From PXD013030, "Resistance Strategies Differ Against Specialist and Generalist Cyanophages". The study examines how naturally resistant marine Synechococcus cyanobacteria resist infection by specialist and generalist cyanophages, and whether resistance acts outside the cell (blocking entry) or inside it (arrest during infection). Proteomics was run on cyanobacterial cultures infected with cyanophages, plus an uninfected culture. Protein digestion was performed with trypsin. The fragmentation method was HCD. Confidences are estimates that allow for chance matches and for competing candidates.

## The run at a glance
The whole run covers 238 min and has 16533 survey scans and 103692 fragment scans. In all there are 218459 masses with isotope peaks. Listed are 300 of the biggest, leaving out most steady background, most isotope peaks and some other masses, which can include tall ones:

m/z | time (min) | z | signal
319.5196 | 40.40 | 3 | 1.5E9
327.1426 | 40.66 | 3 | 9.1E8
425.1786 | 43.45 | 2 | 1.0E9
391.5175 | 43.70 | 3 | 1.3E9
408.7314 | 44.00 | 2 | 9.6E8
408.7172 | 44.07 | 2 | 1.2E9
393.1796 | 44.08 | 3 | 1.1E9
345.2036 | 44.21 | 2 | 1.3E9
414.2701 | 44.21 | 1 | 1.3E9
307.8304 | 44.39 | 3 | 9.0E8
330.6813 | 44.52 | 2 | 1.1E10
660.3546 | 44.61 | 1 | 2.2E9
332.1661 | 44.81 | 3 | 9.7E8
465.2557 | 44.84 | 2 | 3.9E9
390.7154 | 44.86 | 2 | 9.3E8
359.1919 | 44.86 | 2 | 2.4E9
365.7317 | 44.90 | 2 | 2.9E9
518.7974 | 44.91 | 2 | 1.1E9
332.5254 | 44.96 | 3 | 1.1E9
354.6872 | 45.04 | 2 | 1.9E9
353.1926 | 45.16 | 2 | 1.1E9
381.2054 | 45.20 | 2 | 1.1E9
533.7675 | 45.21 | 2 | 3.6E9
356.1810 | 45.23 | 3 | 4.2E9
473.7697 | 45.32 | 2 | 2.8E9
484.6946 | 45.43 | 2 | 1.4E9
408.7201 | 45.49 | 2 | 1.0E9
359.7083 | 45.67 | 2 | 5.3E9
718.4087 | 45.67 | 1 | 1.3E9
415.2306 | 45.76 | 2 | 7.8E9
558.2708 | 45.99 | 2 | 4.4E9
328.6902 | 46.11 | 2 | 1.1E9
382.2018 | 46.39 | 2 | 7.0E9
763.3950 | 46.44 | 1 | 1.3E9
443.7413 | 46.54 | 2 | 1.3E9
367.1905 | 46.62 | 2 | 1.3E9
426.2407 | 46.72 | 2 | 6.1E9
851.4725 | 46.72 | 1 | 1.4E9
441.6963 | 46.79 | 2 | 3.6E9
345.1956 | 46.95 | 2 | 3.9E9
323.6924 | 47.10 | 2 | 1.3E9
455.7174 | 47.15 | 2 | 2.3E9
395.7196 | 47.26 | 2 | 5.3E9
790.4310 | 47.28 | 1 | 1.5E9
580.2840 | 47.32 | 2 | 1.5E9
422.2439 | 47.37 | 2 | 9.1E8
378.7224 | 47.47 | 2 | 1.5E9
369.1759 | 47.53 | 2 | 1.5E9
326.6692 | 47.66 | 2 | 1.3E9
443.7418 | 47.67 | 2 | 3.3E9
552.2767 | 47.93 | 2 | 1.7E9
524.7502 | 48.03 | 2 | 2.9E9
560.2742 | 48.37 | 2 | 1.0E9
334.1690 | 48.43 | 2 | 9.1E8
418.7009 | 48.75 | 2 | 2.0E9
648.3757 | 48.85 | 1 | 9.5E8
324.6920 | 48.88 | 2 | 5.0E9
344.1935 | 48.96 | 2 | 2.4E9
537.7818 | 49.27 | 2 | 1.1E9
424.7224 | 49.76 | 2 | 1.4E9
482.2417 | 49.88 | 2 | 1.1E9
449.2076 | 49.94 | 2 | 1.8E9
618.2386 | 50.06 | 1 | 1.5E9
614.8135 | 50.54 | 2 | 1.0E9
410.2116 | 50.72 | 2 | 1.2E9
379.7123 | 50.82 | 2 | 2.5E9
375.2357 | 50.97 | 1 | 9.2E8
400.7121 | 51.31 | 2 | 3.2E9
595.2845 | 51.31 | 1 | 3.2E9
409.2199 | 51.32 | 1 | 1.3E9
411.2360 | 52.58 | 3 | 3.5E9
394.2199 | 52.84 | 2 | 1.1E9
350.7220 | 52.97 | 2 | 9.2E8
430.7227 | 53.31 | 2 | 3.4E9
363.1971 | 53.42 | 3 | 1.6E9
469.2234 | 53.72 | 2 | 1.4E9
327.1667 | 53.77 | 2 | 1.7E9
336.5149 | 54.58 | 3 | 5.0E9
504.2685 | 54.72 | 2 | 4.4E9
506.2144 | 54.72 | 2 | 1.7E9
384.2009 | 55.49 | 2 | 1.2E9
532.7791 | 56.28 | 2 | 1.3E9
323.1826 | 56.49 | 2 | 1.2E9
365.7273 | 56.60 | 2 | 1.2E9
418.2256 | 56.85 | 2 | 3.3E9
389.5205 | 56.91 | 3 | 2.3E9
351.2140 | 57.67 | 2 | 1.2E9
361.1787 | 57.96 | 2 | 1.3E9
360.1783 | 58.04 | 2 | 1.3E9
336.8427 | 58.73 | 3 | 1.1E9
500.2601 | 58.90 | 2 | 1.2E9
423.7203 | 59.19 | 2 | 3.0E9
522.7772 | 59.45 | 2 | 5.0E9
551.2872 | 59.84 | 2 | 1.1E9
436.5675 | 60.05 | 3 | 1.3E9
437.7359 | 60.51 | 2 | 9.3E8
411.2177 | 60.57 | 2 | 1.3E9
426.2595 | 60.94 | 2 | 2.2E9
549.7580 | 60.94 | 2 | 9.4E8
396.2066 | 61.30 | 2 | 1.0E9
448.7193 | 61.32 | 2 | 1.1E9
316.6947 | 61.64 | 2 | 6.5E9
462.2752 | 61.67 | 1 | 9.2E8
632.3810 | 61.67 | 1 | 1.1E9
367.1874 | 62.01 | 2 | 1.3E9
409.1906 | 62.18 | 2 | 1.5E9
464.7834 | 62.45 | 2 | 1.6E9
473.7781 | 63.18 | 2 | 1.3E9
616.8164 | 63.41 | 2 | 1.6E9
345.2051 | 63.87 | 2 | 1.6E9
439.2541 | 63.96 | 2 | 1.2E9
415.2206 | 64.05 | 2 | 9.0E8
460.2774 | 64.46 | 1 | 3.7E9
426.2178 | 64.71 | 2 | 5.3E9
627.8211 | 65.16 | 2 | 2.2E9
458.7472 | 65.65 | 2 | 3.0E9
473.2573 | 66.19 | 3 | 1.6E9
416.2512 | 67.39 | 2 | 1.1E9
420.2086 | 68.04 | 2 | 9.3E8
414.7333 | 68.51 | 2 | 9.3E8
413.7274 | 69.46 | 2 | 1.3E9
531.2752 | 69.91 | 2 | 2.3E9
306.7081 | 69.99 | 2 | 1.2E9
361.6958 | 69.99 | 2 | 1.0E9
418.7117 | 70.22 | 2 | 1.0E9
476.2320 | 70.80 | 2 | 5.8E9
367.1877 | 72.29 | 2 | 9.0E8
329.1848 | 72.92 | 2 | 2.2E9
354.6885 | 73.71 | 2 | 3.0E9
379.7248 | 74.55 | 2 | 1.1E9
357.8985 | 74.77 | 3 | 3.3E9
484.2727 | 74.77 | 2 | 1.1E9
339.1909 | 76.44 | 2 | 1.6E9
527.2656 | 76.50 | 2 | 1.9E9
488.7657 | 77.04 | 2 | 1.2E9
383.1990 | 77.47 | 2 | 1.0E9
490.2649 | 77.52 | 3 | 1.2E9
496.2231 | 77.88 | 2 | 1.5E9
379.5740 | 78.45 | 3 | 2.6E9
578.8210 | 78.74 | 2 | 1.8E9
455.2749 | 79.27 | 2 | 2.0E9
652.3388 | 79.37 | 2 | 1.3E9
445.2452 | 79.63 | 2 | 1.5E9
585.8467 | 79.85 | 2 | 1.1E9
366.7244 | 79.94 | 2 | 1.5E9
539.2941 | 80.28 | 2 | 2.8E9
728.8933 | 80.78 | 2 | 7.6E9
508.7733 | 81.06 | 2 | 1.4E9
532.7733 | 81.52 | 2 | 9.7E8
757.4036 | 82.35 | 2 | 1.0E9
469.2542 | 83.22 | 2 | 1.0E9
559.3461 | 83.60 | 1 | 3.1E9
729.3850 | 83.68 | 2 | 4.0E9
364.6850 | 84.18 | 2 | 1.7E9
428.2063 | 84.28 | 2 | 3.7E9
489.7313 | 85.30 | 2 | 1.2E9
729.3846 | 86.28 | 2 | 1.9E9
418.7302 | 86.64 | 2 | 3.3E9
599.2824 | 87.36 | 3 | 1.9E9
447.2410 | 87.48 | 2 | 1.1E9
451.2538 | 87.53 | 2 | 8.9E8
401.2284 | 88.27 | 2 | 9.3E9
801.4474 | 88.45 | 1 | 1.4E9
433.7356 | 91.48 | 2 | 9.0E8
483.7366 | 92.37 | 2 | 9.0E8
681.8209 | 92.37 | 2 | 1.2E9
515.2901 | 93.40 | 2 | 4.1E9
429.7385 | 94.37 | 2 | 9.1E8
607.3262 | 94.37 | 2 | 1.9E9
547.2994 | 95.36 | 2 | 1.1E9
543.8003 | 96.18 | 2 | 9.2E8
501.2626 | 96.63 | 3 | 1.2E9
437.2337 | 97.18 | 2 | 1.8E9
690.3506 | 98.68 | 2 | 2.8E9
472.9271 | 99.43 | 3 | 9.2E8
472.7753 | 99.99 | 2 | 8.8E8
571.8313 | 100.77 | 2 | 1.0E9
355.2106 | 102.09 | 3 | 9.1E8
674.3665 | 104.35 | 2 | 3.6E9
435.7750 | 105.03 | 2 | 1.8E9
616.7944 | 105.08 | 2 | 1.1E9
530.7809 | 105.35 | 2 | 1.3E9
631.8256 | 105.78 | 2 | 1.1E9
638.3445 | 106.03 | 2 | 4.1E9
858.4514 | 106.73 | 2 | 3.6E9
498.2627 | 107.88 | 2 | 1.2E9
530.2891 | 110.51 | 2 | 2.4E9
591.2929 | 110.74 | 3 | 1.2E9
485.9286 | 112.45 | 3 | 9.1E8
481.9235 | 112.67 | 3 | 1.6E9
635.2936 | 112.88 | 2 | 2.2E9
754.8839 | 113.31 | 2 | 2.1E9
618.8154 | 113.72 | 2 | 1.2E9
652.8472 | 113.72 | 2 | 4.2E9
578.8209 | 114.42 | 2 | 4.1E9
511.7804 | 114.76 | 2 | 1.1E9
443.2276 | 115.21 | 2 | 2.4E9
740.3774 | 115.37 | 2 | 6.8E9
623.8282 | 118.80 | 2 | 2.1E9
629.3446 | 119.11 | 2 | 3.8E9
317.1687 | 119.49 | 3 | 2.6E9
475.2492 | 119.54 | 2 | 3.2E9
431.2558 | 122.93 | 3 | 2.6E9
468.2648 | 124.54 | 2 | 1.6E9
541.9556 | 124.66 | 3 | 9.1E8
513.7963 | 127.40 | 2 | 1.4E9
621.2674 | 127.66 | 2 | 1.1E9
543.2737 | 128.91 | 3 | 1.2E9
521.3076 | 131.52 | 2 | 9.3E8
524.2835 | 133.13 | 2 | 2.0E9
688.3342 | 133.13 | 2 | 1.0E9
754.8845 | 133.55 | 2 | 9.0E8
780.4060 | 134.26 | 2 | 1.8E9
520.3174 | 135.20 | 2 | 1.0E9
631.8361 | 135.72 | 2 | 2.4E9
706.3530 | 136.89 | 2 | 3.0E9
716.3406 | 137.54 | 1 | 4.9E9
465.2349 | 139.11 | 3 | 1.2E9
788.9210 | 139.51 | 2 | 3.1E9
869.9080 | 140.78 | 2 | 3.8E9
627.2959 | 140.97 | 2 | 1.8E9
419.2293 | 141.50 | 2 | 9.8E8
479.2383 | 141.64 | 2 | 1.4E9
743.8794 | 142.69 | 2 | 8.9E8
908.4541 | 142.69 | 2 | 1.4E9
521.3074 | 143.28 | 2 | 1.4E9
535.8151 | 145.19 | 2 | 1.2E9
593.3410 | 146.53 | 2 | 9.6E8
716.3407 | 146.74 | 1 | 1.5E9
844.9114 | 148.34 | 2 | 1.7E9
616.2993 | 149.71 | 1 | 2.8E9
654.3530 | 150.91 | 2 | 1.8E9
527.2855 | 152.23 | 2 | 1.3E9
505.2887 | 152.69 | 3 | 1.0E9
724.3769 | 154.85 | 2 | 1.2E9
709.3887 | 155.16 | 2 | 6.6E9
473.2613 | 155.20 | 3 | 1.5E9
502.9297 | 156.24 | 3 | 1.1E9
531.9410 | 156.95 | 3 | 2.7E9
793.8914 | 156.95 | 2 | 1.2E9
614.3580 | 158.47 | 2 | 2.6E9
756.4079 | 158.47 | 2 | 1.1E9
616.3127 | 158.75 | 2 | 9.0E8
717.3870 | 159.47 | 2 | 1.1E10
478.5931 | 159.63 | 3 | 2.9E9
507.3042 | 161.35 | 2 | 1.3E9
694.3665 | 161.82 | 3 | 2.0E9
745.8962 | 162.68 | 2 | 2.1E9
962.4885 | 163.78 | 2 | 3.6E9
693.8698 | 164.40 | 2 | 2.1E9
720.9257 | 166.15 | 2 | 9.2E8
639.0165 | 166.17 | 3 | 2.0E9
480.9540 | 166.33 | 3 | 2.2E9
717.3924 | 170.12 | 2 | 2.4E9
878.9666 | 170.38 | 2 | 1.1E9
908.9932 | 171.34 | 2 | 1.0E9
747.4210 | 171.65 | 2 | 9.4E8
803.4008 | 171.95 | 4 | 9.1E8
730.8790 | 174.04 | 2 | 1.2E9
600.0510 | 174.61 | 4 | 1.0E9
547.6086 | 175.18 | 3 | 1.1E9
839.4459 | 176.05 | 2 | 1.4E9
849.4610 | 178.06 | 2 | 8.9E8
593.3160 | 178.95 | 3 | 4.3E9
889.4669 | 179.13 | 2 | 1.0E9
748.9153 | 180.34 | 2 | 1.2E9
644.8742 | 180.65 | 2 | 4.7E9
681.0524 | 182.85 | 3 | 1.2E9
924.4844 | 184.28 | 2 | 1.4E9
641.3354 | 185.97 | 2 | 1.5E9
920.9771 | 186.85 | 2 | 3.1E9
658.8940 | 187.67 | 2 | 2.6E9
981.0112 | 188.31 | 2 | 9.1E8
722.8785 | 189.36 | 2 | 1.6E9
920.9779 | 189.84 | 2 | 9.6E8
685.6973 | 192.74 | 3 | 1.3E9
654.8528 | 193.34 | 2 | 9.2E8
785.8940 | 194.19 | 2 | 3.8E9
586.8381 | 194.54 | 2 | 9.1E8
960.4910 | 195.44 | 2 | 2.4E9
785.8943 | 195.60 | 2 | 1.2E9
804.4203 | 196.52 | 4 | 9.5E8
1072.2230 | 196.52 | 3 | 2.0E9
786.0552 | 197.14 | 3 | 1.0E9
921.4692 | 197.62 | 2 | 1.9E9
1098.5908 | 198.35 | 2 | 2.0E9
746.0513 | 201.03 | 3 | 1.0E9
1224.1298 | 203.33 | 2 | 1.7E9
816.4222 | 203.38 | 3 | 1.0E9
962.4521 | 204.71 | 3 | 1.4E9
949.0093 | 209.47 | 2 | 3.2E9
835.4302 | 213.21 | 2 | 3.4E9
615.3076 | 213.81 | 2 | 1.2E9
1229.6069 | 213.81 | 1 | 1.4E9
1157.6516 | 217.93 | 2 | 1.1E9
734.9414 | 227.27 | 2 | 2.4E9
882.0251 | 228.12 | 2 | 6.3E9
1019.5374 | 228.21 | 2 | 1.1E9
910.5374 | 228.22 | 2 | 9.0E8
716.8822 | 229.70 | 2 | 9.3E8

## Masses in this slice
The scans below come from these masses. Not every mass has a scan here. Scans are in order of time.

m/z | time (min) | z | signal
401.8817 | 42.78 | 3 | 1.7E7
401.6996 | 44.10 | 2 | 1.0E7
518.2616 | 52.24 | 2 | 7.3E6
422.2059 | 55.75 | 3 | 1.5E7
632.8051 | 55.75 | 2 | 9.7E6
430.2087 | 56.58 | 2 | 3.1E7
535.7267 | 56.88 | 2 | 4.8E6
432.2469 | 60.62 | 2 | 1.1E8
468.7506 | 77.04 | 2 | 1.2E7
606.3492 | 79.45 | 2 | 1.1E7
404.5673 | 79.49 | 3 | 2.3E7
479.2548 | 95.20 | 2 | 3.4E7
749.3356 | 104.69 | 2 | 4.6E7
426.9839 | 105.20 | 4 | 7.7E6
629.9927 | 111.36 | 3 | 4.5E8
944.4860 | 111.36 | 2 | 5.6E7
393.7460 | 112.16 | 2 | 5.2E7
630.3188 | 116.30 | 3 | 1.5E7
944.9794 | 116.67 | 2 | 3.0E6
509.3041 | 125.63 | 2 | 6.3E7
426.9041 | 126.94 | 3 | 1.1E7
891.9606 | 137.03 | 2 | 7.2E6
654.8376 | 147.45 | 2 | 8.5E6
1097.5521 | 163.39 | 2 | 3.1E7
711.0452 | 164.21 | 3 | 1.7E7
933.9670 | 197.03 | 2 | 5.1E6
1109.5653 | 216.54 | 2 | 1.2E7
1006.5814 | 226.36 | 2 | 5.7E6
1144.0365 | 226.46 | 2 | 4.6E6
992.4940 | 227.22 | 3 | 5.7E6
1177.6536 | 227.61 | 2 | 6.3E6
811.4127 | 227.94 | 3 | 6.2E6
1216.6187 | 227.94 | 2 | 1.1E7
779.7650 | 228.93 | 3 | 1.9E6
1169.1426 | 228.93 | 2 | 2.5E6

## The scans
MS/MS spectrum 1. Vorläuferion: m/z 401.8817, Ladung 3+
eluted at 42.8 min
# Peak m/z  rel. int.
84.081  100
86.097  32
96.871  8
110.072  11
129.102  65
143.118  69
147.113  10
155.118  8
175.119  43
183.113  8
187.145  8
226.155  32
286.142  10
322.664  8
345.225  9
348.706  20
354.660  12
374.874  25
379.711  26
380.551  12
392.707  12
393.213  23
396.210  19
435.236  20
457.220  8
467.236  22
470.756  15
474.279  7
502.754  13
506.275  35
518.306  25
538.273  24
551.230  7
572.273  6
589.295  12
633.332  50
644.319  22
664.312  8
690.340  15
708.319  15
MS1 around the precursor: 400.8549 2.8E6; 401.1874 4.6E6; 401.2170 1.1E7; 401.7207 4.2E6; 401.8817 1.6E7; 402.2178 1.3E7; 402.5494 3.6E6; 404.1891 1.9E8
Peptide call: KAAPKPM(+15.99)AAM(+15.99)R (prob. 99%)
Assigned peaks:
- 175.12: y1
- 708.32: y6
- 354.66: y6 2+
- 467.24: y8 2+
- 502.75: y9 2+
- 538.27: y10 2+
- 644.32: y6-CH4SO
- 322.66: y6-CH4SO 2+
- 435.24: y8-CH4SO 2+
- 470.76: y9-CH4SO 2+
- 506.28: y10-CH4SO 2+
- 183.11: b2-NH3
- 380.55: parent-CH4SO 3+
- 396.21: parent-NH3 3+
- 84.08: K-NH3 immonium

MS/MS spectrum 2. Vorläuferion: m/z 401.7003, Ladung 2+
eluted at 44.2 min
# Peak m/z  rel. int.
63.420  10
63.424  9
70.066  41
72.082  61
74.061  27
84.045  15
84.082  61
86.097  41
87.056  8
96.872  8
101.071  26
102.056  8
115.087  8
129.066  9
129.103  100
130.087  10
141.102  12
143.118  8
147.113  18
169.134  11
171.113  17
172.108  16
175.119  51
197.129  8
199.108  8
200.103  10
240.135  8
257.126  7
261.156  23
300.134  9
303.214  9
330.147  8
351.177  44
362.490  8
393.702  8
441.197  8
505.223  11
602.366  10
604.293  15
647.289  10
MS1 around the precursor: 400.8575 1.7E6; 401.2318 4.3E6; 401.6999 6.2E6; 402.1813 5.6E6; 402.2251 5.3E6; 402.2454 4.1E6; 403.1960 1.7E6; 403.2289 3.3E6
Peptide call: TPVEDNK (prob. 99%)
Assigned peaks:
- 147.11: y1
- 261.16: y2
- 505.22: y4
- 604.29: y5
- 351.18: y6 2+
- 199.11: b2
- 129.10: y1-H2O
- 130.09: y1-NH3
- 74.06: a1
- 171.11: a2
- 441.20: int PVED
- 70.07: P immonium
- 72.08: V immonium
- 84.05: E-H2O immonium
- 84.08: K-NH3 immonium
- 87.06: N immonium
- 102.06: E immonium

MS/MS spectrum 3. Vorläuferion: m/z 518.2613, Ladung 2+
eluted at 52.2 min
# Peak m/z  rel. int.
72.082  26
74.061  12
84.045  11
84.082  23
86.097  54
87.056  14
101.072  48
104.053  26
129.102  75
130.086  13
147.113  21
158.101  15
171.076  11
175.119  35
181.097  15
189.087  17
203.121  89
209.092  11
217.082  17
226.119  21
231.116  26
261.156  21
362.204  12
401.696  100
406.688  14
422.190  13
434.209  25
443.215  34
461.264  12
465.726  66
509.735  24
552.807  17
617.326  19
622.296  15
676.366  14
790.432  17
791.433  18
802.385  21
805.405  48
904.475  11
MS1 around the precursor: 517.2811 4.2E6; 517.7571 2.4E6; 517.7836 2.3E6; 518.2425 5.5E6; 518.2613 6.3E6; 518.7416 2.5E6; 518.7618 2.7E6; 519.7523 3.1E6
Peptide call: MVESQVTNK (prob. 99%)
Assigned peaks:
- 147.11: y1
- 261.16: y2
- 362.20: y3
- 676.37: y6
- 805.41: y7
- 904.48: y8
- 231.12: b2
- 129.10: y1-H2O
- 130.09: y1-NH3
- 203.12: a2
- 72.08: V immonium
- 74.06: T immonium
- 84.05: E-H2O immonium
- 84.08: K-NH3 immonium
- 87.06: N immonium
- 101.07: Q immonium
- 104.05: M immonium

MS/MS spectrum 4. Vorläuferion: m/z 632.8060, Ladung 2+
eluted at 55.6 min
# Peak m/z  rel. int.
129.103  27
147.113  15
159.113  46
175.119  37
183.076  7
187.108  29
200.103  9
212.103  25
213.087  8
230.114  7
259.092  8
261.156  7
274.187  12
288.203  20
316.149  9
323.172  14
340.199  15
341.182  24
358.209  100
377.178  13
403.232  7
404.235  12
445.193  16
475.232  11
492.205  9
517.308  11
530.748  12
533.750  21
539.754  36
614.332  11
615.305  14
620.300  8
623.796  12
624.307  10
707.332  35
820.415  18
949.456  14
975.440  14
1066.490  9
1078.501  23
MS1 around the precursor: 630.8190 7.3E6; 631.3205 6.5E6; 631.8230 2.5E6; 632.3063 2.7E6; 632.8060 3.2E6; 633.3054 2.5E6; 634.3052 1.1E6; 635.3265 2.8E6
Peptide call: SVEELSKDSDR (prob. 99%)
Assigned peaks:
- 175.12: y1
- 377.18: y3
- 492.21: y4
- 620.30: y5
- 707.33: y6
- 820.42: y7
- 949.46: y8
- 475.23: y8 2+
- 1078.50: y9
- 539.75: y9 2+
- 187.11: b2
- 316.15: b3
- 445.19: b4
- 530.75: y9-H2O 2+
- 159.11: a2
- 623.80: parent-H2O 2+
- 259.09: int EE

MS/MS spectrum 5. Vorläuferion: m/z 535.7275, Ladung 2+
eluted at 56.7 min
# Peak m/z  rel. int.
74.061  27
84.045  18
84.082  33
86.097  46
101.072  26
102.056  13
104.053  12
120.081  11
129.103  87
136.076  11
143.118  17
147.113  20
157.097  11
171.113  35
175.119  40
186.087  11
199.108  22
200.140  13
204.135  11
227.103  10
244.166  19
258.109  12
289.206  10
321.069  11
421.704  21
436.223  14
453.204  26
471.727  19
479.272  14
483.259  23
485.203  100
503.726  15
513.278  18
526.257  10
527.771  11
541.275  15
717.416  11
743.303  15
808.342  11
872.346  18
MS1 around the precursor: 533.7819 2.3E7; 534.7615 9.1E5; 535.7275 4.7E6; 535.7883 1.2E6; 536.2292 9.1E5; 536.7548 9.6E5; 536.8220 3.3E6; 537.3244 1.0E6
Peptide call: TPEEM(+15.99)YER (prob. 99%)
Assigned peaks:
- 175.12: y1
- 743.30: y5
- 872.35: y6
- 485.20: y7 2+
- 199.11: b2
- 808.34: y6-CH4SO
- 453.20: y7-CH4SO 2+
- 74.06: a1
- 171.11: a2
- 503.73: parent-CH4SO 2+
- 84.05: E-H2O immonium
- 102.06: E immonium
- 104.05: M immonium
- 136.08: Y immonium

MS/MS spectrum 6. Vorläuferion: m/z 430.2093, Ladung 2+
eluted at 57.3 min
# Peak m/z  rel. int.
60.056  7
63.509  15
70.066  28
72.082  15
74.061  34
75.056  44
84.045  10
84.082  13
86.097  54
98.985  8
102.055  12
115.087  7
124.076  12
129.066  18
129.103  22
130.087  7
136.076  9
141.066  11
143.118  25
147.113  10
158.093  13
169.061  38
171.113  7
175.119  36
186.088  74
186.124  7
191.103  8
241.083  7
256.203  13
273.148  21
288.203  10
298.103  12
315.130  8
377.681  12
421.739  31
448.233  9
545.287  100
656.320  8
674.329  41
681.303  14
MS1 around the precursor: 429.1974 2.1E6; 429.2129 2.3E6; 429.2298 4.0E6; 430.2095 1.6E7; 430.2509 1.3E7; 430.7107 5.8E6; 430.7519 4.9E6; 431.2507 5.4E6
Peptide call: GQEPC(+57.02)LR (prob. 99%)
Assigned peaks:
- 175.12: y1
- 288.20: y2
- 448.23: y3
- 545.29: y4
- 273.15: y4 2+
- 674.33: y5
- 186.09: b2
- 315.13: b3
- 656.32: y5-H2O
- 169.06: b2-NH3
- 298.10: b3-NH3
- 158.09: a2
- 70.07: P immonium
- 84.05: E-H2O immonium
- 86.10: L/I immonium
- 102.06: E immonium

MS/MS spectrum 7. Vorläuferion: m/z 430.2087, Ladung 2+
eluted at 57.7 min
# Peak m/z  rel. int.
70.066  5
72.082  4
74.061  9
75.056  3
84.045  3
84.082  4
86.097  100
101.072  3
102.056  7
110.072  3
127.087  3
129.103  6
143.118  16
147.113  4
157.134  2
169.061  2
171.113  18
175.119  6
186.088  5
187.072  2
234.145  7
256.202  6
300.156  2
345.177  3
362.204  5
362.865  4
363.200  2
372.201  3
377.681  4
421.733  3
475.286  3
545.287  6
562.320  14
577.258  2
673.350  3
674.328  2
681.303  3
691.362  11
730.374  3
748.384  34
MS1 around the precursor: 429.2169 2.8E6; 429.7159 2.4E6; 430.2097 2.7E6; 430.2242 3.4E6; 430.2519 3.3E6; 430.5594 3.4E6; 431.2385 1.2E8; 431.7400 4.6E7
Same precursor as scan 6 and at about the same time. Recurring here: scan 6's b2, y1, y4 and y5.
Peptide call: GQEPC(+57.02)LR (prob. 85%)
Assigned peaks:
- 175.12: y1
- 545.29: y4
- 674.33: y5
- 186.09: b2
- 169.06: b2-NH3
- 70.07: P immonium
- 84.05: E-H2O immonium
- 86.10: L/I immonium
- 101.07: Q immonium
- 102.06: E immonium

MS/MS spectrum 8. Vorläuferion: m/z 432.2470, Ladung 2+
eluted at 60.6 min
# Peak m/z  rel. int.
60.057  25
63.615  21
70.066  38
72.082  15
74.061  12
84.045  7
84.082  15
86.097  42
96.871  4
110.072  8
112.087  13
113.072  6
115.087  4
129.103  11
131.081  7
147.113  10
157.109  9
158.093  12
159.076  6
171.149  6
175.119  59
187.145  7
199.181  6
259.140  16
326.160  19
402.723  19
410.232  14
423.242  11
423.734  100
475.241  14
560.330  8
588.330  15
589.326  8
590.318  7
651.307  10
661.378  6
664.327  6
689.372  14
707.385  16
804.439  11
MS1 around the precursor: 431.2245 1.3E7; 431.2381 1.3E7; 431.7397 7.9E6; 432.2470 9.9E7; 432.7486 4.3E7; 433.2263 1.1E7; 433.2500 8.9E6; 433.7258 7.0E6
Peptide call: RGNFLTR (prob. 99%)
Assigned peaks:
- 175.12: y1
- 707.39: y6
- 475.24: b4
- 588.33: b5
- 689.37: b6
- 157.11: y1-H2O
- 158.09: y1-NH3
- 259.14: y2-NH3
- 560.33: a5
- 661.38: a6
- 423.24: parent-H2O 2+
- 423.73: parent-NH3 2+
- 74.06: T immonium
- 86.10: L/I immonium
- 112.09: R-NH3 immonium

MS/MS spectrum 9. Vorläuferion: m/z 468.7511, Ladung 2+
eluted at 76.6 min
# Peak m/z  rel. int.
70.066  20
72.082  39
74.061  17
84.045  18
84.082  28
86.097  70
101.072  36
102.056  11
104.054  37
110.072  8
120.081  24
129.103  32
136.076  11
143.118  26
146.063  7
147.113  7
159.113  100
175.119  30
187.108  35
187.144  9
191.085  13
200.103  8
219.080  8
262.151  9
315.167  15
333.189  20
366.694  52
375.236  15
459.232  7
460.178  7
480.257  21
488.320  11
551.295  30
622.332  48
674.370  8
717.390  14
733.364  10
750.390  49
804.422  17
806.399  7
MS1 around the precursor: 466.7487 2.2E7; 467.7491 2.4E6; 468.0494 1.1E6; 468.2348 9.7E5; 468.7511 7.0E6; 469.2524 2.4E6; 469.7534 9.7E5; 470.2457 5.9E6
Peptide call: SVQAAFASR (prob. 99%)
Assigned peaks:
- 175.12: y1
- 262.15: y2
- 333.19: y3
- 480.26: y4
- 551.30: y5
- 622.33: y6
- 750.39: y7
- 187.11: b2
- 315.17: b3
- 733.36: y7-NH3
- 366.69: y7-H2O 2+
- 159.11: a2
- 200.10: int QA
- 72.08: V immonium
- 84.05: Q-NH3 immonium
- 101.07: Q immonium
- 120.08: F immonium

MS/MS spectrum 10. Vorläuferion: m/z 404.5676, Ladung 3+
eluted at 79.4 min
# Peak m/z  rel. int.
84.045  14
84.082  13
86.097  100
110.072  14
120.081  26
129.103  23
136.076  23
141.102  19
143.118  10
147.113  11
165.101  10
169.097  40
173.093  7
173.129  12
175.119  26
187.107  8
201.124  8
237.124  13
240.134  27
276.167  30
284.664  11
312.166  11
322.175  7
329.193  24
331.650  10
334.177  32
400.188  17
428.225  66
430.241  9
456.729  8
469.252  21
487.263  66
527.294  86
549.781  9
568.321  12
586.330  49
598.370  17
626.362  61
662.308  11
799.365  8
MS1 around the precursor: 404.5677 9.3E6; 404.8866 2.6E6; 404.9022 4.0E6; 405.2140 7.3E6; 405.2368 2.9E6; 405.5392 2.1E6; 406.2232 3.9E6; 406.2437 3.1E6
Peptide call: RGVDVVVGTPGR (prob. 99%)
Assigned peaks:
- 175.12: y1
- 329.19: y3
- 165.10: y3 2+
- 430.24: y4
- 487.26: y5
- 586.33: y6
- 428.23: b4
- 527.29: b5
- 626.36: b6
- 312.17: y3-NH3
- 469.25: y5-H2O
- 568.32: y6-H2O
- 284.66: y6-H2O 2+
- 598.37: a6

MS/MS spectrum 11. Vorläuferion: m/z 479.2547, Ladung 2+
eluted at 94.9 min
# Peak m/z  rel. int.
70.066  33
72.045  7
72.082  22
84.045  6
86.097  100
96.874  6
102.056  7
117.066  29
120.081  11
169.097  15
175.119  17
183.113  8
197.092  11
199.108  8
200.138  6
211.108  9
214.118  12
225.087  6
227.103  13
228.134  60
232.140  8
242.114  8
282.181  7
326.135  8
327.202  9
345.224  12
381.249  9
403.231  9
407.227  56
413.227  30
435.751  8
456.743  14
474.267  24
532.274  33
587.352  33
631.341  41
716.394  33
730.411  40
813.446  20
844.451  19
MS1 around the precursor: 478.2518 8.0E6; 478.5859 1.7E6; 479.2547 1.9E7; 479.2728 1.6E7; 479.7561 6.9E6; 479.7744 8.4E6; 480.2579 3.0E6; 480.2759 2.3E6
Peptide call: (+57.02)-SPELEIGR (prob. 85%)
Assigned peaks:
- 175.12: y1
- 232.14: y2
- 345.22: y3
- 474.27: y4
- 587.35: y5
- 716.39: y6
- 813.45: y7
- 407.23: y7 2+
- 242.11: b2
- 117.07: a1
- 214.12: a2
- 199.11: int PE-CO
- 227.10: int PE
- 70.07: P immonium
- 84.05: E-H2O immonium
- 86.10: L/I immonium
- 102.06: E immonium

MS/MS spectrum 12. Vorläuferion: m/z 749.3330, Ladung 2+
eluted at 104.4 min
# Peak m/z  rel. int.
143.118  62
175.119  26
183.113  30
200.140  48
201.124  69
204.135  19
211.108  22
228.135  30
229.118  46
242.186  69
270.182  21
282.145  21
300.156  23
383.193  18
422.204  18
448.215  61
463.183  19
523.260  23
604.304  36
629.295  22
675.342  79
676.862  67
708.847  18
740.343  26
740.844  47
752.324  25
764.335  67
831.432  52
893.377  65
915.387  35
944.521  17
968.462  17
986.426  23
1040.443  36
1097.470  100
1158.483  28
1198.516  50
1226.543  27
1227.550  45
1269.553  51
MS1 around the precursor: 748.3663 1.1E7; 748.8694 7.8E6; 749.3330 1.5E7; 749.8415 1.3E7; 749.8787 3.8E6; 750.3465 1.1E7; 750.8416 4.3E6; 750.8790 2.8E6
Peptide call: EVATGFEC(+57.02)GVGTDR (prob. 90%)
Assigned peaks:
- 175.12: y1
- 448.22: y4
- 604.30: y6
- 764.34: y7
- 893.38: y8
- 1040.44: y9
- 1097.47: y10
- 1198.52: y11
- 1269.55: y12
- 229.12: b2
- 300.16: b3
- 211.11: b2-H2O
- 282.15: b3-H2O
- 383.19: b4-H2O
- 201.12: a2

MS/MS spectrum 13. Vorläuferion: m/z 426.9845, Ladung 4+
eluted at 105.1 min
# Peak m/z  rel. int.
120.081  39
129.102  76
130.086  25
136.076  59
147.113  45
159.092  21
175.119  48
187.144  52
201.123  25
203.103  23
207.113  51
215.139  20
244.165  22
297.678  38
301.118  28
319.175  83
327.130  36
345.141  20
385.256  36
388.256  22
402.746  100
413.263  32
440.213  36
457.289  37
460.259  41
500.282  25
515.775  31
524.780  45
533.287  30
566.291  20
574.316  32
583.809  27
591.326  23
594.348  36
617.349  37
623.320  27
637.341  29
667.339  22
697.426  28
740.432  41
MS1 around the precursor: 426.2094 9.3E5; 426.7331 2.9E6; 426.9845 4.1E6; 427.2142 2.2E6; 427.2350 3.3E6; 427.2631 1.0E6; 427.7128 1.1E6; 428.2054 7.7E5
Peptide call: DQTIVVEDPIHGPKR at M+1 (prob. 99%)
Assigned peaks:
- 175.12: y1
- 457.29: y4
- 594.35: y5
- 297.68: y5 2+
- 402.75: y7 2+
- 460.26: y8 2+
- 524.78: y9 2+
- 574.32: y10 2+
- 345.14: b3
- 515.78: y9-H2O 2+
- 327.13: b3-H2O
- 440.21: b4-H2O

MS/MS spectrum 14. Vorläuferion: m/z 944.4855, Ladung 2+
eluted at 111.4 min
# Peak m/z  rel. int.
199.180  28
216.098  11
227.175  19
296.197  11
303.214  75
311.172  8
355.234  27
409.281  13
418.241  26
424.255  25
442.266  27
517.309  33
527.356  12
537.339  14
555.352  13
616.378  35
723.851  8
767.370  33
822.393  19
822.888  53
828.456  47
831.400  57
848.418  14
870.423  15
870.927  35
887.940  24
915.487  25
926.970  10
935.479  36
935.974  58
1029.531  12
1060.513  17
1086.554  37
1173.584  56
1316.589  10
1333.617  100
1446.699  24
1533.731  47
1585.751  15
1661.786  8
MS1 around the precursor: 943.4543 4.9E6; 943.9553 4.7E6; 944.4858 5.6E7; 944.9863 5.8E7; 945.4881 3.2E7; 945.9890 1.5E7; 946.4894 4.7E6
Peptide call: LLQSLC(+57.02)SGNSPDVVDRK (prob. 99%)
Assigned peaks:
- 303.21: y2
- 418.24: y3
- 517.31: y4
- 616.38: y5
- 828.46: y7
- 915.49: y8
- 1029.53: y9
- 1086.55: y10
- 1173.58: y11
- 1333.62: y12
- 1446.70: y13
- 723.85: y13 2+
- 1533.73: y14
- 767.37: y14 2+
- 1661.79: y15
- 831.40: y15 2+
- 887.94: y16 2+
- 227.18: b2
- 355.23: b3
- 442.27: b4
- 555.35: b5
- 1060.51: b10
- 1585.75: b15
- 1316.59: y12-NH3
- 822.39: y15-H2O 2+
- 822.89: y15-NH3 2+
- 424.26: b4-H2O
- 537.34: b5-H2O
- 199.18: a2
- 527.36: a5
- 935.48: parent-H2O 2+
- 935.97: parent-NH3 2+
- 216.10: int QS

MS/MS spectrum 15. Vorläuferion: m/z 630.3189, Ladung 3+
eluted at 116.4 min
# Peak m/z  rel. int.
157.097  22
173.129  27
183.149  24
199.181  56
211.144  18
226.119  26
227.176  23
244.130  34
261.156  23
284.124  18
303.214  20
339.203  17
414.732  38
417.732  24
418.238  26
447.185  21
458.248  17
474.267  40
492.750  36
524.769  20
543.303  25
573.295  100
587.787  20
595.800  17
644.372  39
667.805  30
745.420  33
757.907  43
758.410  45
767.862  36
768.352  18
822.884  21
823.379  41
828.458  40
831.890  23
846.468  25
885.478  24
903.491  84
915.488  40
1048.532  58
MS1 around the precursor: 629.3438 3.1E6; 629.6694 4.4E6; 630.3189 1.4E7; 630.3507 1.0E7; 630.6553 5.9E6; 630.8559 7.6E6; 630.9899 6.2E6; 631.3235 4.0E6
Against scan 14, the neutral mass is about 0.98 Da heavier. The peaks in common include that scan's b2, y2, y3, y7 and y8. Moved by the same mass, divided by the ion's charge: scan 14's y14 2+ to 767.86, y15 2+ to 831.89.
Peptide call: LLQSLC(+57.02)SGN(+0.98)SPDVVDRK (prob. 98%)
Assigned peaks:
- 303.21: y2
- 418.24: y3
- 828.46: y7
- 414.73: y7 2+
- 915.49: y8
- 458.25: y8 2+
- 587.79: y11 2+
- 667.81: y12 2+
- 767.86: y14 2+
- 831.89: y15 2+
- 227.18: b2
- 822.88: y15-H2O 2+
- 823.38: y15-NH3 2+
- 199.18: a2

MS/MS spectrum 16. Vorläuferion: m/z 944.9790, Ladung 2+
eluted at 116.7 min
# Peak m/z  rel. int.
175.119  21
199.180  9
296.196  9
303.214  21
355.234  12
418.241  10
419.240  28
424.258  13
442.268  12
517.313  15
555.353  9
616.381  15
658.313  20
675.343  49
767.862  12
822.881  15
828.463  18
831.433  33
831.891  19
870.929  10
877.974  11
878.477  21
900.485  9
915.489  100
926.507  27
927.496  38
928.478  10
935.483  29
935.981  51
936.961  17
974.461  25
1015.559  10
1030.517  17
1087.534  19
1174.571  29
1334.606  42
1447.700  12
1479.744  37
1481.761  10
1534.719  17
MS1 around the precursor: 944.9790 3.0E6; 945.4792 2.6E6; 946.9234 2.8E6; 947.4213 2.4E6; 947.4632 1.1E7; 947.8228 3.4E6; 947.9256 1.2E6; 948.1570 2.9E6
Same neutral mass as scan 15, at another charge and at about the same time. The peaks in common include that scan's y2, y3, y7, y8, y14 2+ and y15 2+.
Peptide call: LLQSLC(+57.02)SGN(+0.98)SPDVVDRK (prob. 99%)
Assigned peaks:
- 303.21: y2
- 418.24: y3
- 517.31: y4
- 616.38: y5
- 828.46: y7
- 915.49: y8
- 1030.52: y9
- 1087.53: y10
- 1174.57: y11
- 1334.61: y12
- 1447.70: y13
- 1534.72: y14
- 767.86: y14 2+
- 831.89: y15 2+
- 355.23: b3
- 442.27: b4
- 555.35: b5
- 974.46: b9
- 822.88: y15-H2O 2+
- 424.26: b4-H2O
- 199.18: a2
- 935.98: parent-H2O 2+

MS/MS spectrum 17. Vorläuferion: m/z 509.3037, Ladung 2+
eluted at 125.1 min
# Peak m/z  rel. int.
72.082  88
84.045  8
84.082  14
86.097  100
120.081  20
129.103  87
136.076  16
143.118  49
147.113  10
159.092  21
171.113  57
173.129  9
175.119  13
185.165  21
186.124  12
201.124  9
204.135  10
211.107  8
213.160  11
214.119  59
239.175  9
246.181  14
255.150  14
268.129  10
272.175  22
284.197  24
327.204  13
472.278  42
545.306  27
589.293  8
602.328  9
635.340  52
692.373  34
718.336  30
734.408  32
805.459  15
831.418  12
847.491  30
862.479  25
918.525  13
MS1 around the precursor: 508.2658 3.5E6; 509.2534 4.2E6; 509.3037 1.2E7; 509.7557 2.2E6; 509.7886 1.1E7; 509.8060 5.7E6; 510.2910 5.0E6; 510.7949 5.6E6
Peptide call: VALVYPEVK (prob. 99%)
Assigned peaks:
- 147.11: y1
- 246.18: y2
- 472.28: y4
- 635.34: y5
- 734.41: y6
- 847.49: y7
- 918.53: y8
- 171.11: b2
- 284.20: b3
- 129.10: y1-H2O
- 143.12: a2
- 185.17: int LV-CO
- 213.16: int LV
- 72.08: V immonium
- 84.05: E-H2O immonium
- 84.08: K-NH3 immonium
- 86.10: L/I immonium
- 136.08: Y immonium

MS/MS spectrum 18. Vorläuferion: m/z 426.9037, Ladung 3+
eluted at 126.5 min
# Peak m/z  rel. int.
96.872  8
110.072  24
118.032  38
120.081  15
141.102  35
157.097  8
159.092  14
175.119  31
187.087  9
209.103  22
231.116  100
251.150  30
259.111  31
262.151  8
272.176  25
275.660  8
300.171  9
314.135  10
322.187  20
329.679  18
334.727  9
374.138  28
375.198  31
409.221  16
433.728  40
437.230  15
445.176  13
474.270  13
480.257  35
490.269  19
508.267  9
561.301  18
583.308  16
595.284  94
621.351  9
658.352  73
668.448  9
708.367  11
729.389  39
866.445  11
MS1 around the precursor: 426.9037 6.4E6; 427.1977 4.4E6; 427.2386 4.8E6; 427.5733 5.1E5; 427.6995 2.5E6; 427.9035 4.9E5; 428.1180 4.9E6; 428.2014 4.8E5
Peptide call: LWLHAPSVAER (prob. 99%)
Assigned peaks:
- 175.12: y1
- 375.20: y3
- 474.27: y4
- 561.30: y5
- 658.35: y6
- 329.68: y6 2+
- 729.39: y7
- 866.45: y8
- 433.73: y8 2+
- 490.27: y9 2+
- 583.31: y10 2+
- 300.17: b2
- 275.66: b4 2+
- 621.35: b5
- 272.18: a2
- 209.10: int HA
- 251.15: int LH
- 322.19: int LHA
- 437.23: int WLH
- 508.27: int WLHA
- 110.07: H immonium
- 159.09: W immonium

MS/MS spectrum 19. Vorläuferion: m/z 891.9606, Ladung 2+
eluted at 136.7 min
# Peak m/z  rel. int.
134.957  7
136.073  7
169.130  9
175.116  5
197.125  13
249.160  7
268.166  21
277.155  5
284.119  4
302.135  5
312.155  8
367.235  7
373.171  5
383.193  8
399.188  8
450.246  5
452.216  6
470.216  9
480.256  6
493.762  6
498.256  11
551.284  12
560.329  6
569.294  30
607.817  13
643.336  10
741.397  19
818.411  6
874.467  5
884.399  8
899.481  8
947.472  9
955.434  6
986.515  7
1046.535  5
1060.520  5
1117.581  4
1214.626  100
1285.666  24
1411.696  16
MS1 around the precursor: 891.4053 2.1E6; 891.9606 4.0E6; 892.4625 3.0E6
Peptide call: VSDPVAPAVEEETGAAIK (prob. 99%)
Assigned peaks:
- 947.47: y9
- 1046.54: y10
- 1117.58: y11
- 1214.63: y12
- 607.82: y12 2+
- 1285.67: y13
- 643.34: y13 2+
- 741.40: y15 2+
- 302.14: b3
- 399.19: b4
- 498.26: b5
- 569.29: b6
- 551.28: b6-H2O
- 268.17: int PVA
- 312.16: int DPV
- 383.19: int DPVA

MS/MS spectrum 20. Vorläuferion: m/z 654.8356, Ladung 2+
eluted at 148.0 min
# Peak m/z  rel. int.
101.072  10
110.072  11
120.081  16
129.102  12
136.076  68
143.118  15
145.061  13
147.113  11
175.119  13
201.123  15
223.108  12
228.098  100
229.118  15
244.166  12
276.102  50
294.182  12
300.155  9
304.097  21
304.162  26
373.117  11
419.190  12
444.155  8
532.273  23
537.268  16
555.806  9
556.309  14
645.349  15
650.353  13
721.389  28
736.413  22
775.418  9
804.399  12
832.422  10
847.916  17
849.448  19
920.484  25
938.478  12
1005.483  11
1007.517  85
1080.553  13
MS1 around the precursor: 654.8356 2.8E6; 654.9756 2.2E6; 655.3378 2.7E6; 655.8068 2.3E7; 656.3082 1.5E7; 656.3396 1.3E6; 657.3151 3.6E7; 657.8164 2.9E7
Peptide call: VEAAYDAVLMAR (prob. 90%)
Assigned peaks:
- 175.12: y1
- 775.42: y7
- 938.48: y8
- 1080.55: y10
- 229.12: b2
- 300.16: b3
- 201.12: a2
- 136.08: Y immonium

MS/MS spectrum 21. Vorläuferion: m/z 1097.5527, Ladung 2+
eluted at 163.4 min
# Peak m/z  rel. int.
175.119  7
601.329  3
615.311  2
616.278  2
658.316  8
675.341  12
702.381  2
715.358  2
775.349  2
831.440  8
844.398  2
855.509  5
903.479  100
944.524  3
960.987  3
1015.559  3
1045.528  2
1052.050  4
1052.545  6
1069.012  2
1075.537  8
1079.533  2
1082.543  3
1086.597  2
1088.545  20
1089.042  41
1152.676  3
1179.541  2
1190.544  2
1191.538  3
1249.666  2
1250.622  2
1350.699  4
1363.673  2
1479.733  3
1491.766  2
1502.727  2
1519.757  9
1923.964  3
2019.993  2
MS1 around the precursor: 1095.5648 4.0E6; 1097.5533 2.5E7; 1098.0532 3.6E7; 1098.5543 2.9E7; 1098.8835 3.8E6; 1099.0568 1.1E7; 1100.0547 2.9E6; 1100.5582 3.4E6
Peptide call: C(+57.02)LN(+0.98)GLRETYAALGVPTGSASR (prob. 99%)
Assigned peaks:
- 175.12: y1
- 675.34: y7
- 831.44: y9
- 944.52: y10
- 1015.56: y11
- 1086.60: y12
- 1249.67: y13
- 1350.70: y14
- 1479.73: y15
- 903.48: y18 2+
- 960.99: y19 2+
- 715.36: b6
- 844.40: b7
- 1179.54: b10
- 1363.67: b12
- 1519.76: b14
- 2019.99: b20
- 658.32: y7-NH3
- 1502.73: b14-NH3
- 1491.77: a14
- 1088.55: parent-H2O 2+
- 1089.04: parent-NH3 2+

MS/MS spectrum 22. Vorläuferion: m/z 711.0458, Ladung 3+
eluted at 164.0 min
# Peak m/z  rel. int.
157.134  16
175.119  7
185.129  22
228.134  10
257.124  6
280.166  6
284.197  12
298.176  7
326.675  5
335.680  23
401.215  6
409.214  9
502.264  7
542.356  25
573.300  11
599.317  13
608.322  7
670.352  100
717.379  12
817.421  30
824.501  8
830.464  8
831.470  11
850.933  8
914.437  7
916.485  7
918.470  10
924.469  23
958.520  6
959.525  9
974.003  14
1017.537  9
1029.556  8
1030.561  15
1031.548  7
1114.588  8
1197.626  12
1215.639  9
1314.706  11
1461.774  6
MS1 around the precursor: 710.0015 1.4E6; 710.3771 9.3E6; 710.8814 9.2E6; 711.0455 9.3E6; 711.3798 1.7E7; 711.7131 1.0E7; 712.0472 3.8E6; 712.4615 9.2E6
Peptide call: ALVFSDREPVTVFPATPER (prob. 99%)
Assigned peaks:
- 175.12: y1
- 401.22: y3
- 502.26: y4
- 573.30: y5
- 670.35: y6
- 335.68: y6 2+
- 817.42: y7
- 409.21: y7 2+
- 916.49: y8
- 1017.54: y9
- 850.93: y15 2+
- 924.47: y16 2+
- 974.00: y17 2+
- 185.13: b2
- 284.20: b3
- 918.47: b8
- 1114.59: b10
- 1215.64: b11
- 608.32: b11 2+
- 1314.71: b12
- 1461.77: b13
- 326.68: y6-H2O 2+
- 1197.63: b11-H2O
- 599.32: b11-H2O 2+
- 157.13: a2
- 280.17: int PVT-H2O
- 298.18: int PVT

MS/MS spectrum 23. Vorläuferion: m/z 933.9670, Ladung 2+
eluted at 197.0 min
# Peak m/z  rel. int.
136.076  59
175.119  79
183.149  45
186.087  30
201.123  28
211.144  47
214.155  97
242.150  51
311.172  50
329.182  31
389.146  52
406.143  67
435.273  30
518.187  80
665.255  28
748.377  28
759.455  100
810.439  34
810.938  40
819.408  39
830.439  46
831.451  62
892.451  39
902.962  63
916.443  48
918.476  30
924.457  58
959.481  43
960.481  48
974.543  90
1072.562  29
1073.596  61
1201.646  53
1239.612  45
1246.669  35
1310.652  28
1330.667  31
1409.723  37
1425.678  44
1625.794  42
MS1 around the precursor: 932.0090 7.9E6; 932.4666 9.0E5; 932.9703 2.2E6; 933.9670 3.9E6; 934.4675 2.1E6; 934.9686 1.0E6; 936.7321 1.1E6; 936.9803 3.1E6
Peptide call: QFM(+15.99)LEQLEGQLDLER at M+2 (prob. 75%)
Assigned peaks:
- 175.12: y1
- 830.44: y7
- 959.48: y8
- 1072.56: y9
- 406.14: b3-NH3
- 924.46: parent-NH3 2+
- 960.48: y8 isotope

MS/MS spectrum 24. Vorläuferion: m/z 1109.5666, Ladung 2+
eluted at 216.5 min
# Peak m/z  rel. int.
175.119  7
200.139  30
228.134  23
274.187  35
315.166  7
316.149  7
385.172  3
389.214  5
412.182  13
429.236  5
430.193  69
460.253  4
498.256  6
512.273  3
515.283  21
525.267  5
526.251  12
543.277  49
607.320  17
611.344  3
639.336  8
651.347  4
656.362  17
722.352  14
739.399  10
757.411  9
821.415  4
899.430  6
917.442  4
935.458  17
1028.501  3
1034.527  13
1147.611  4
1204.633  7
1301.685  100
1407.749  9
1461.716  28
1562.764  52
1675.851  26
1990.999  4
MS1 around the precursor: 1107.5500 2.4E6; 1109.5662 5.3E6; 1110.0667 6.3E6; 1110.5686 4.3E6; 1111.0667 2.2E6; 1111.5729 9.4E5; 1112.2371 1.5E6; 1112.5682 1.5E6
Peptide call: no peptide assigned

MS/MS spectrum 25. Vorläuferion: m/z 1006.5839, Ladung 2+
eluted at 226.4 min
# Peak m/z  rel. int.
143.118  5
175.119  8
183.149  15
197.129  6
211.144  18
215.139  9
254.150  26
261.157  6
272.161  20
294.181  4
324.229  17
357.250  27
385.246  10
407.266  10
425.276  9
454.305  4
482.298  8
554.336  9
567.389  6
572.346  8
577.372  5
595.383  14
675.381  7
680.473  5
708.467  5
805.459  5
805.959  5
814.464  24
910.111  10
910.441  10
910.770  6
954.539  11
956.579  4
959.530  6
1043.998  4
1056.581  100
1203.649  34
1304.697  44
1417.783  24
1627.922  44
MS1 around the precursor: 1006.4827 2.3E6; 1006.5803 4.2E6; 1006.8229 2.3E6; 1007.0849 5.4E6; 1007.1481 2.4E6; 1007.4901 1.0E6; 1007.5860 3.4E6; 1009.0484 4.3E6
Peptide call: LTGLPILTFPGNLGSAATLR (prob. 99%)
Assigned peaks:
- 175.12: y1
- 675.38: y7
- 959.53: y10
- 1056.58: y11
- 1203.65: y12
- 1304.70: y13
- 1417.78: y14
- 1627.92: y16
- 814.46: y16 2+
- 215.14: b2
- 272.16: b3
- 385.25: b4
- 482.30: b5
- 595.38: b6
- 708.47: b7
- 956.58: b9
- 805.46: y16-H2O 2+
- 197.13: b2-H2O
- 254.15: b3-H2O
- 577.37: b6-H2O
- 357.25: a4
- 454.31: a5
- 567.39: a6
- 680.47: a7
- 183.15: int LP-CO
- 211.14: int LP
- 324.23: int LPI
- 425.28: int PILT
- 572.35: int PILTF
- 805.96: y16-H2O 2+ isotope

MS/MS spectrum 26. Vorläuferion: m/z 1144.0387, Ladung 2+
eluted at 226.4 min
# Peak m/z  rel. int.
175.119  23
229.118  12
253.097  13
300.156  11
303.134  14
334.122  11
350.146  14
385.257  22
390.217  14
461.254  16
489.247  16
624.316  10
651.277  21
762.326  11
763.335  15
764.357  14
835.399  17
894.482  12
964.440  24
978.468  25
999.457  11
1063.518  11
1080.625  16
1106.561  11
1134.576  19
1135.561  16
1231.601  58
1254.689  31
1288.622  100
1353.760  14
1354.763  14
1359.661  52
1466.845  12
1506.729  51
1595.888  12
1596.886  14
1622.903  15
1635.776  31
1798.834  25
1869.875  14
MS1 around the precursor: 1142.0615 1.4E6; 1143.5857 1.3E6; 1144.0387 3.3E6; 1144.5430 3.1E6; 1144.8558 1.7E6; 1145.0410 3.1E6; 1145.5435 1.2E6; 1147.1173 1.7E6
Peptide call: GGVGFAYEFAGPAVEALSMEER (prob. 99%)
Assigned peaks:
- 175.12: y1
- 651.28: y5
- 764.36: y6
- 835.40: y7
- 964.44: y8
- 1063.52: y9
- 1231.60: y11
- 1288.62: y12
- 1359.66: y13
- 1506.73: y14
- 1635.78: y15
- 1798.83: y16
- 1869.88: y17
- 489.25: b6
- 999.46: b10
- 763.34: b8-H2O
- 461.25: a6
- 229.12: int VE
- 300.16: int AVE
Likely co-fragmented peptide: WM(+15.99)AGEVELVSSPWLEAVPLR (2+, m/z 1143.09): b2 334.12, y3 385.26, y9 1080.63, y11 1254.69, y12 1353.76, y13 1466.85, y14 1595.89

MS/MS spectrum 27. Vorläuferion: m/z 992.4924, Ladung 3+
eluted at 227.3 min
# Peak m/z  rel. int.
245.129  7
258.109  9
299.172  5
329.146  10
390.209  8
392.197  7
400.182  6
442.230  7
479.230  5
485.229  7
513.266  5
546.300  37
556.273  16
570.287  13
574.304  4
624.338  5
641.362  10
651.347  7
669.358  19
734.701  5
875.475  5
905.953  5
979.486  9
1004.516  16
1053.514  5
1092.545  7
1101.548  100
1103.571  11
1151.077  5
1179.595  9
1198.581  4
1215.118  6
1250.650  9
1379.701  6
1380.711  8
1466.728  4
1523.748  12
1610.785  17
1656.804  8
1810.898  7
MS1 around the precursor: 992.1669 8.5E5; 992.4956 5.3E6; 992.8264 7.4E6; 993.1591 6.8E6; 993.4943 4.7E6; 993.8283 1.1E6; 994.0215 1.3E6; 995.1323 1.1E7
Peptide call: unidentified

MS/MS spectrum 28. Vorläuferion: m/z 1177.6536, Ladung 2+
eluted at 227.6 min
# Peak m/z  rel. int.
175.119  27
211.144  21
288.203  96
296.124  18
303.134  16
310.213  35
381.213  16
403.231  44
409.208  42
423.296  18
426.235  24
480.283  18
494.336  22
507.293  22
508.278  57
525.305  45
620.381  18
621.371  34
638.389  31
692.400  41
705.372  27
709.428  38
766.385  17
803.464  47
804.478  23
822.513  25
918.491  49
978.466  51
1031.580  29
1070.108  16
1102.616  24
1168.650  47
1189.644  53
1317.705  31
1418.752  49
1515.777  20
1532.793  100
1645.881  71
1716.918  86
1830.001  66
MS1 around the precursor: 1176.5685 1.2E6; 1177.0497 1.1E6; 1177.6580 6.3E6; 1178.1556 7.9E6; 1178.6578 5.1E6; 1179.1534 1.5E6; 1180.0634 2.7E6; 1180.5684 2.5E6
Peptide call: QSPLVLALNTQSAIDSSLIDLR (prob. 99%)
Assigned peaks:
- 175.12: y1
- 288.20: y2
- 403.23: y3
- 803.46: y7
- 918.49: y8
- 1031.58: y9
- 1102.62: y10
- 1189.64: y11
- 1317.71: y12
- 1418.75: y13
- 1532.79: y14
- 1645.88: y15
- 1716.92: y16
- 1830.00: y17
- 1070.11: y20 2+
- 426.24: b4
- 525.31: b5
- 638.39: b6
- 709.43: b7
- 822.51: b8
- 1515.78: y14-NH3
- 296.12: b3-NH3
- 409.21: b4-NH3
- 507.29: b5-H2O
- 508.28: b5-NH3
- 620.38: b6-H2O
- 692.40: b7-NH3
- 1168.65: parent-H2O 2+
- 211.14: int PL
- 310.21: int PLV
- 423.30: int PLVL
- 494.34: int PLVLA

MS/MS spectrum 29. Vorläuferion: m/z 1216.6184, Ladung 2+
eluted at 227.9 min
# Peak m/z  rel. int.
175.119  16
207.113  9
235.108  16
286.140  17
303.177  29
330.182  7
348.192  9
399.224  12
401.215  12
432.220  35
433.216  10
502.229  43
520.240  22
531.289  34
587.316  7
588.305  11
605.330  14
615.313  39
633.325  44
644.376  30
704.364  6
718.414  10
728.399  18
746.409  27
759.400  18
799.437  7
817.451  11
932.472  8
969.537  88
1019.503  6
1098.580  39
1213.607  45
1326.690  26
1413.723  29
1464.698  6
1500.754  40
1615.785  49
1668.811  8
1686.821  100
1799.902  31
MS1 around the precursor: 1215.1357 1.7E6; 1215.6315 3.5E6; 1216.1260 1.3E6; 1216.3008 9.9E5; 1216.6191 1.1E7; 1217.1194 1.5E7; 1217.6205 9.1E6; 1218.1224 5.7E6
Peptide call: SFLGDLIADSSLDEPLDIVEQR (prob. 99%)
Assigned peaks:
- 175.12: y1
- 303.18: y2
- 432.22: y3
- 531.29: y4
- 644.38: y5
- 759.40: y6
- 969.54: y8
- 1098.58: y9
- 1213.61: y10
- 1326.69: y11
- 1413.72: y12
- 1500.75: y13
- 1615.79: y14
- 1686.82: y15
- 1799.90: y16
- 235.11: b2
- 348.19: b3
- 520.24: b5
- 633.33: b6
- 746.41: b7
- 817.45: b8
- 932.47: b9
- 1019.50: b10
- 1668.81: y15-H2O
- 330.18: b3-H2O
- 502.23: b5-H2O
- 615.31: b6-H2O
- 728.40: b7-H2O
- 799.44: b8-H2O
- 207.11: a2
- 605.33: a6
- 718.41: a7
- 286.14: int LGD
- 399.22: int LGDL

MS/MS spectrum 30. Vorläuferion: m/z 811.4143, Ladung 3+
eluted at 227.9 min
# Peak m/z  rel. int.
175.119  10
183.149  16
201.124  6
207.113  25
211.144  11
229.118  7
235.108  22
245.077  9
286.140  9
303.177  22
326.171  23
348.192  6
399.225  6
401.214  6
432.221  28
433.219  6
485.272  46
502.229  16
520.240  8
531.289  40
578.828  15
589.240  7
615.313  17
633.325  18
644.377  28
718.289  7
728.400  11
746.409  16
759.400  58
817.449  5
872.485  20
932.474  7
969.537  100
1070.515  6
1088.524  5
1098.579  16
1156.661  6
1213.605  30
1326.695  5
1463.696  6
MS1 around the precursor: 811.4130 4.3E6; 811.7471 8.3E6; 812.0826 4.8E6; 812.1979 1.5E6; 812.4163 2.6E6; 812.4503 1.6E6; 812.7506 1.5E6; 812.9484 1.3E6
Same neutral mass as scan 29, at another charge and at about the same time. Recurring here: that scan's y3, y4, y5, y6, y8, y9, y10 and y11.
Peptide call: SFLGDLIADSSLDEPLDIVEQR (prob. 99%)
Assigned peaks:
- 175.12: y1
- 303.18: y2
- 432.22: y3
- 531.29: y4
- 644.38: y5
- 759.40: y6
- 872.49: y7
- 969.54: y8
- 485.27: y8 2+
- 1098.58: y9
- 1213.61: y10
- 1326.70: y11
- 235.11: b2
- 348.19: b3
- 520.24: b5
- 633.33: b6
- 746.41: b7
- 817.45: b8
- 932.47: b9
- 1463.70: b14
- 502.23: b5-H2O
- 615.31: b6-H2O
- 728.40: b7-H2O
- 1088.52: b11-H2O
- 207.11: a2
- 183.15: int PL-CO
- 201.12: int SL
- 211.14: int PL
- 229.12: int DL
- 245.08: int DE
- 286.14: int LGD
- 326.17: int PLD
- 399.23: int LGDL

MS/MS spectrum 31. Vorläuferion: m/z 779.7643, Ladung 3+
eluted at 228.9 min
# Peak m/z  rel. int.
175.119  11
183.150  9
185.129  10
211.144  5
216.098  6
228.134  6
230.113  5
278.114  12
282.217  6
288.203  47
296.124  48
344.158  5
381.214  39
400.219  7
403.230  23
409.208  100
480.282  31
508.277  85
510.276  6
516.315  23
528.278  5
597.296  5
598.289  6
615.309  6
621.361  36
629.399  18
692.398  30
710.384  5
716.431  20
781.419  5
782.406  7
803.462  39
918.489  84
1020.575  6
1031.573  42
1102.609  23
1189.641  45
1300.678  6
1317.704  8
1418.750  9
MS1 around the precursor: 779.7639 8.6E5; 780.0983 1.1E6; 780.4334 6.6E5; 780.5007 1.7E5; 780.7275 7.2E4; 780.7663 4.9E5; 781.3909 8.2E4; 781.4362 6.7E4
Compared with scan 28, this peptide measures about 17.02 Da lighter. The peaks in common include scan 28's y3, y7, y8, y9, y10, y11, y12 and y13. Shifted by that mass: that scan's b4 to 409.21, b5 to 508.28, b6 to 621.36, b7 to 692.40.
Peptide call: (-17.03)-QSPLVLALNTQSAIDSSLIDLR (prob. 99%)
Assigned peaks:
- 175.12: y1
- 288.20: y2
- 403.23: y3
- 516.32: y4
- 629.40: y5
- 716.43: y6
- 803.46: y7
- 918.49: y8
- 1031.57: y9
- 1102.61: y10
- 1189.64: y11
- 1317.70: y12
- 1418.75: y13
- 296.12: b3
- 409.21: b4
- 508.28: b5
- 621.36: b6
- 692.40: b7
- 1020.58: b10
- 1300.68: y12-NH3
- 278.11: b3-H2O
- 381.21: a4
- 480.28: a5
- 183.15: int PL-CO
- 185.13: int LA
- 211.14: int PL
- 216.10: int NT
- 228.13: int LN
- 230.11: int TQ
- 344.16: int NTQ
- 400.22: int ALNT

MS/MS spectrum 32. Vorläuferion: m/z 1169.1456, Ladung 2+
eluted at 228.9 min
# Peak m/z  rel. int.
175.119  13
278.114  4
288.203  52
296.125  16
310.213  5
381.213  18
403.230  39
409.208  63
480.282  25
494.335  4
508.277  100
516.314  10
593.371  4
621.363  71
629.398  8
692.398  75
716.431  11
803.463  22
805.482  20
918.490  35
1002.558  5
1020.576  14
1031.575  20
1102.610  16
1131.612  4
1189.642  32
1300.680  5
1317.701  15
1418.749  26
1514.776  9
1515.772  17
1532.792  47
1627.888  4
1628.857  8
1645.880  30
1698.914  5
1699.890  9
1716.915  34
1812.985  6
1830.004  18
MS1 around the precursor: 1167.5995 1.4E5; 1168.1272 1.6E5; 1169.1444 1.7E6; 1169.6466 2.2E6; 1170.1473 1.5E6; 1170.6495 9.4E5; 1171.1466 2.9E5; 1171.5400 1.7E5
Same neutral mass as scan 31, in a different charge state and at about the same time. The peaks in common include that scan's y6, y7, y8, y9, y10, y11, y12 and y13.
Peptide call: (-17.03)-QSPLVLALNTQSAIDSSLIDLR (prob. 90%)
Assigned peaks:
- 175.12: y1
- 288.20: y2
- 403.23: y3
- 516.31: y4
- 629.40: y5
- 716.43: y6
- 803.46: y7
- 918.49: y8
- 1031.58: y9
- 1102.61: y10
- 1189.64: y11
- 1317.70: y12
- 1418.75: y13
- 1532.79: y14
- 1645.88: y15
- 1716.92: y16
- 1830.00: y17
- 296.13: b3
- 409.21: b4
- 508.28: b5
- 621.36: b6
- 692.40: b7
- 805.48: b8
- 1020.58: b10
- 1300.68: y12-NH3
- 1514.78: y14-H2O
- 1515.77: y14-NH3
- 1628.86: y15-NH3
- 1698.91: y16-H2O
- 1699.89: y16-NH3
- 1812.99: y17-NH3
- 278.11: b3-H2O
- 1002.56: b10-H2O
- 1131.61: b11-NH3
- 381.21: a4
- 480.28: a5
- 310.21: int PLV
- 494.34: int PLVLA

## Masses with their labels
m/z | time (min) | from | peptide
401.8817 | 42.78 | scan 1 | KAAPKPM(+15.99)AAM(+15.99)R
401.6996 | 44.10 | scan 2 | TPVEDNK
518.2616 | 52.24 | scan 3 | MVESQVTNK
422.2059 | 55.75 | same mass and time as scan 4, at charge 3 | SVEELSKDSDR
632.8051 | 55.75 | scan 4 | SVEELSKDSDR
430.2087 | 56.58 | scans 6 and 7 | GQEPC(+57.02)LR
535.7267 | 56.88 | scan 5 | TPEEM(+15.99)YER
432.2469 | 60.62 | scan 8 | RGNFLTR
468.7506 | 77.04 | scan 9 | SVQAAFASR
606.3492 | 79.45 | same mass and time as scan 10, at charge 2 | RGVDVVVGTPGR
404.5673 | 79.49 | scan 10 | RGVDVVVGTPGR
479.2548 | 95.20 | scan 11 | (+57.02)-SPELEIGR
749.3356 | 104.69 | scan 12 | EVATGFEC(+57.02)GVGTDR
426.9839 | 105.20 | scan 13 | DQTIVVEDPIHGPKR at M+1
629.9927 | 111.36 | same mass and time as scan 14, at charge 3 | LLQSLC(+57.02)SGNSPDVVDRK
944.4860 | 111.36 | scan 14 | LLQSLC(+57.02)SGNSPDVVDRK
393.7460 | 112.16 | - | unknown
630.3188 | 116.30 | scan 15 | LLQSLC(+57.02)SGN(+0.98)SPDVVDRK
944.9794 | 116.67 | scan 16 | LLQSLC(+57.02)SGN(+0.98)SPDVVDRK
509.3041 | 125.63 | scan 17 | VALVYPEVK
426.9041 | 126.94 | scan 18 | LWLHAPSVAER
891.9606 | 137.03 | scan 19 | VSDPVAPAVEEETGAAIK
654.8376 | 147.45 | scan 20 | VEAAYDAVLMAR
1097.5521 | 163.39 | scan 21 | C(+57.02)LN(+0.98)GLRETYAALGVPTGSASR
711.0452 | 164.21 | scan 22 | ALVFSDREPVTVFPATPER
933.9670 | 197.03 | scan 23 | QFM(+15.99)LEQLEGQLDLER at M+2 (uncertain)
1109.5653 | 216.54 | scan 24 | unknown
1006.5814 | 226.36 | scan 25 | LTGLPILTFPGNLGSAATLR
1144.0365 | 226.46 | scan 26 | GGVGFAYEFAGPAVEALSMEER
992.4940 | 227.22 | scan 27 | unknown
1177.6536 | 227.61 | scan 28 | QSPLVLALNTQSAIDSSLIDLR
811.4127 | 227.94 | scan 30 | SFLGDLIADSSLDEPLDIVEQR
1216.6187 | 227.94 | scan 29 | SFLGDLIADSSLDEPLDIVEQR
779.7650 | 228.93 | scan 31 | (-17.03)-QSPLVLALNTQSAIDSSLIDLR
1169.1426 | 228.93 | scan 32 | (-17.03)-QSPLVLALNTQSAIDSSLIDLR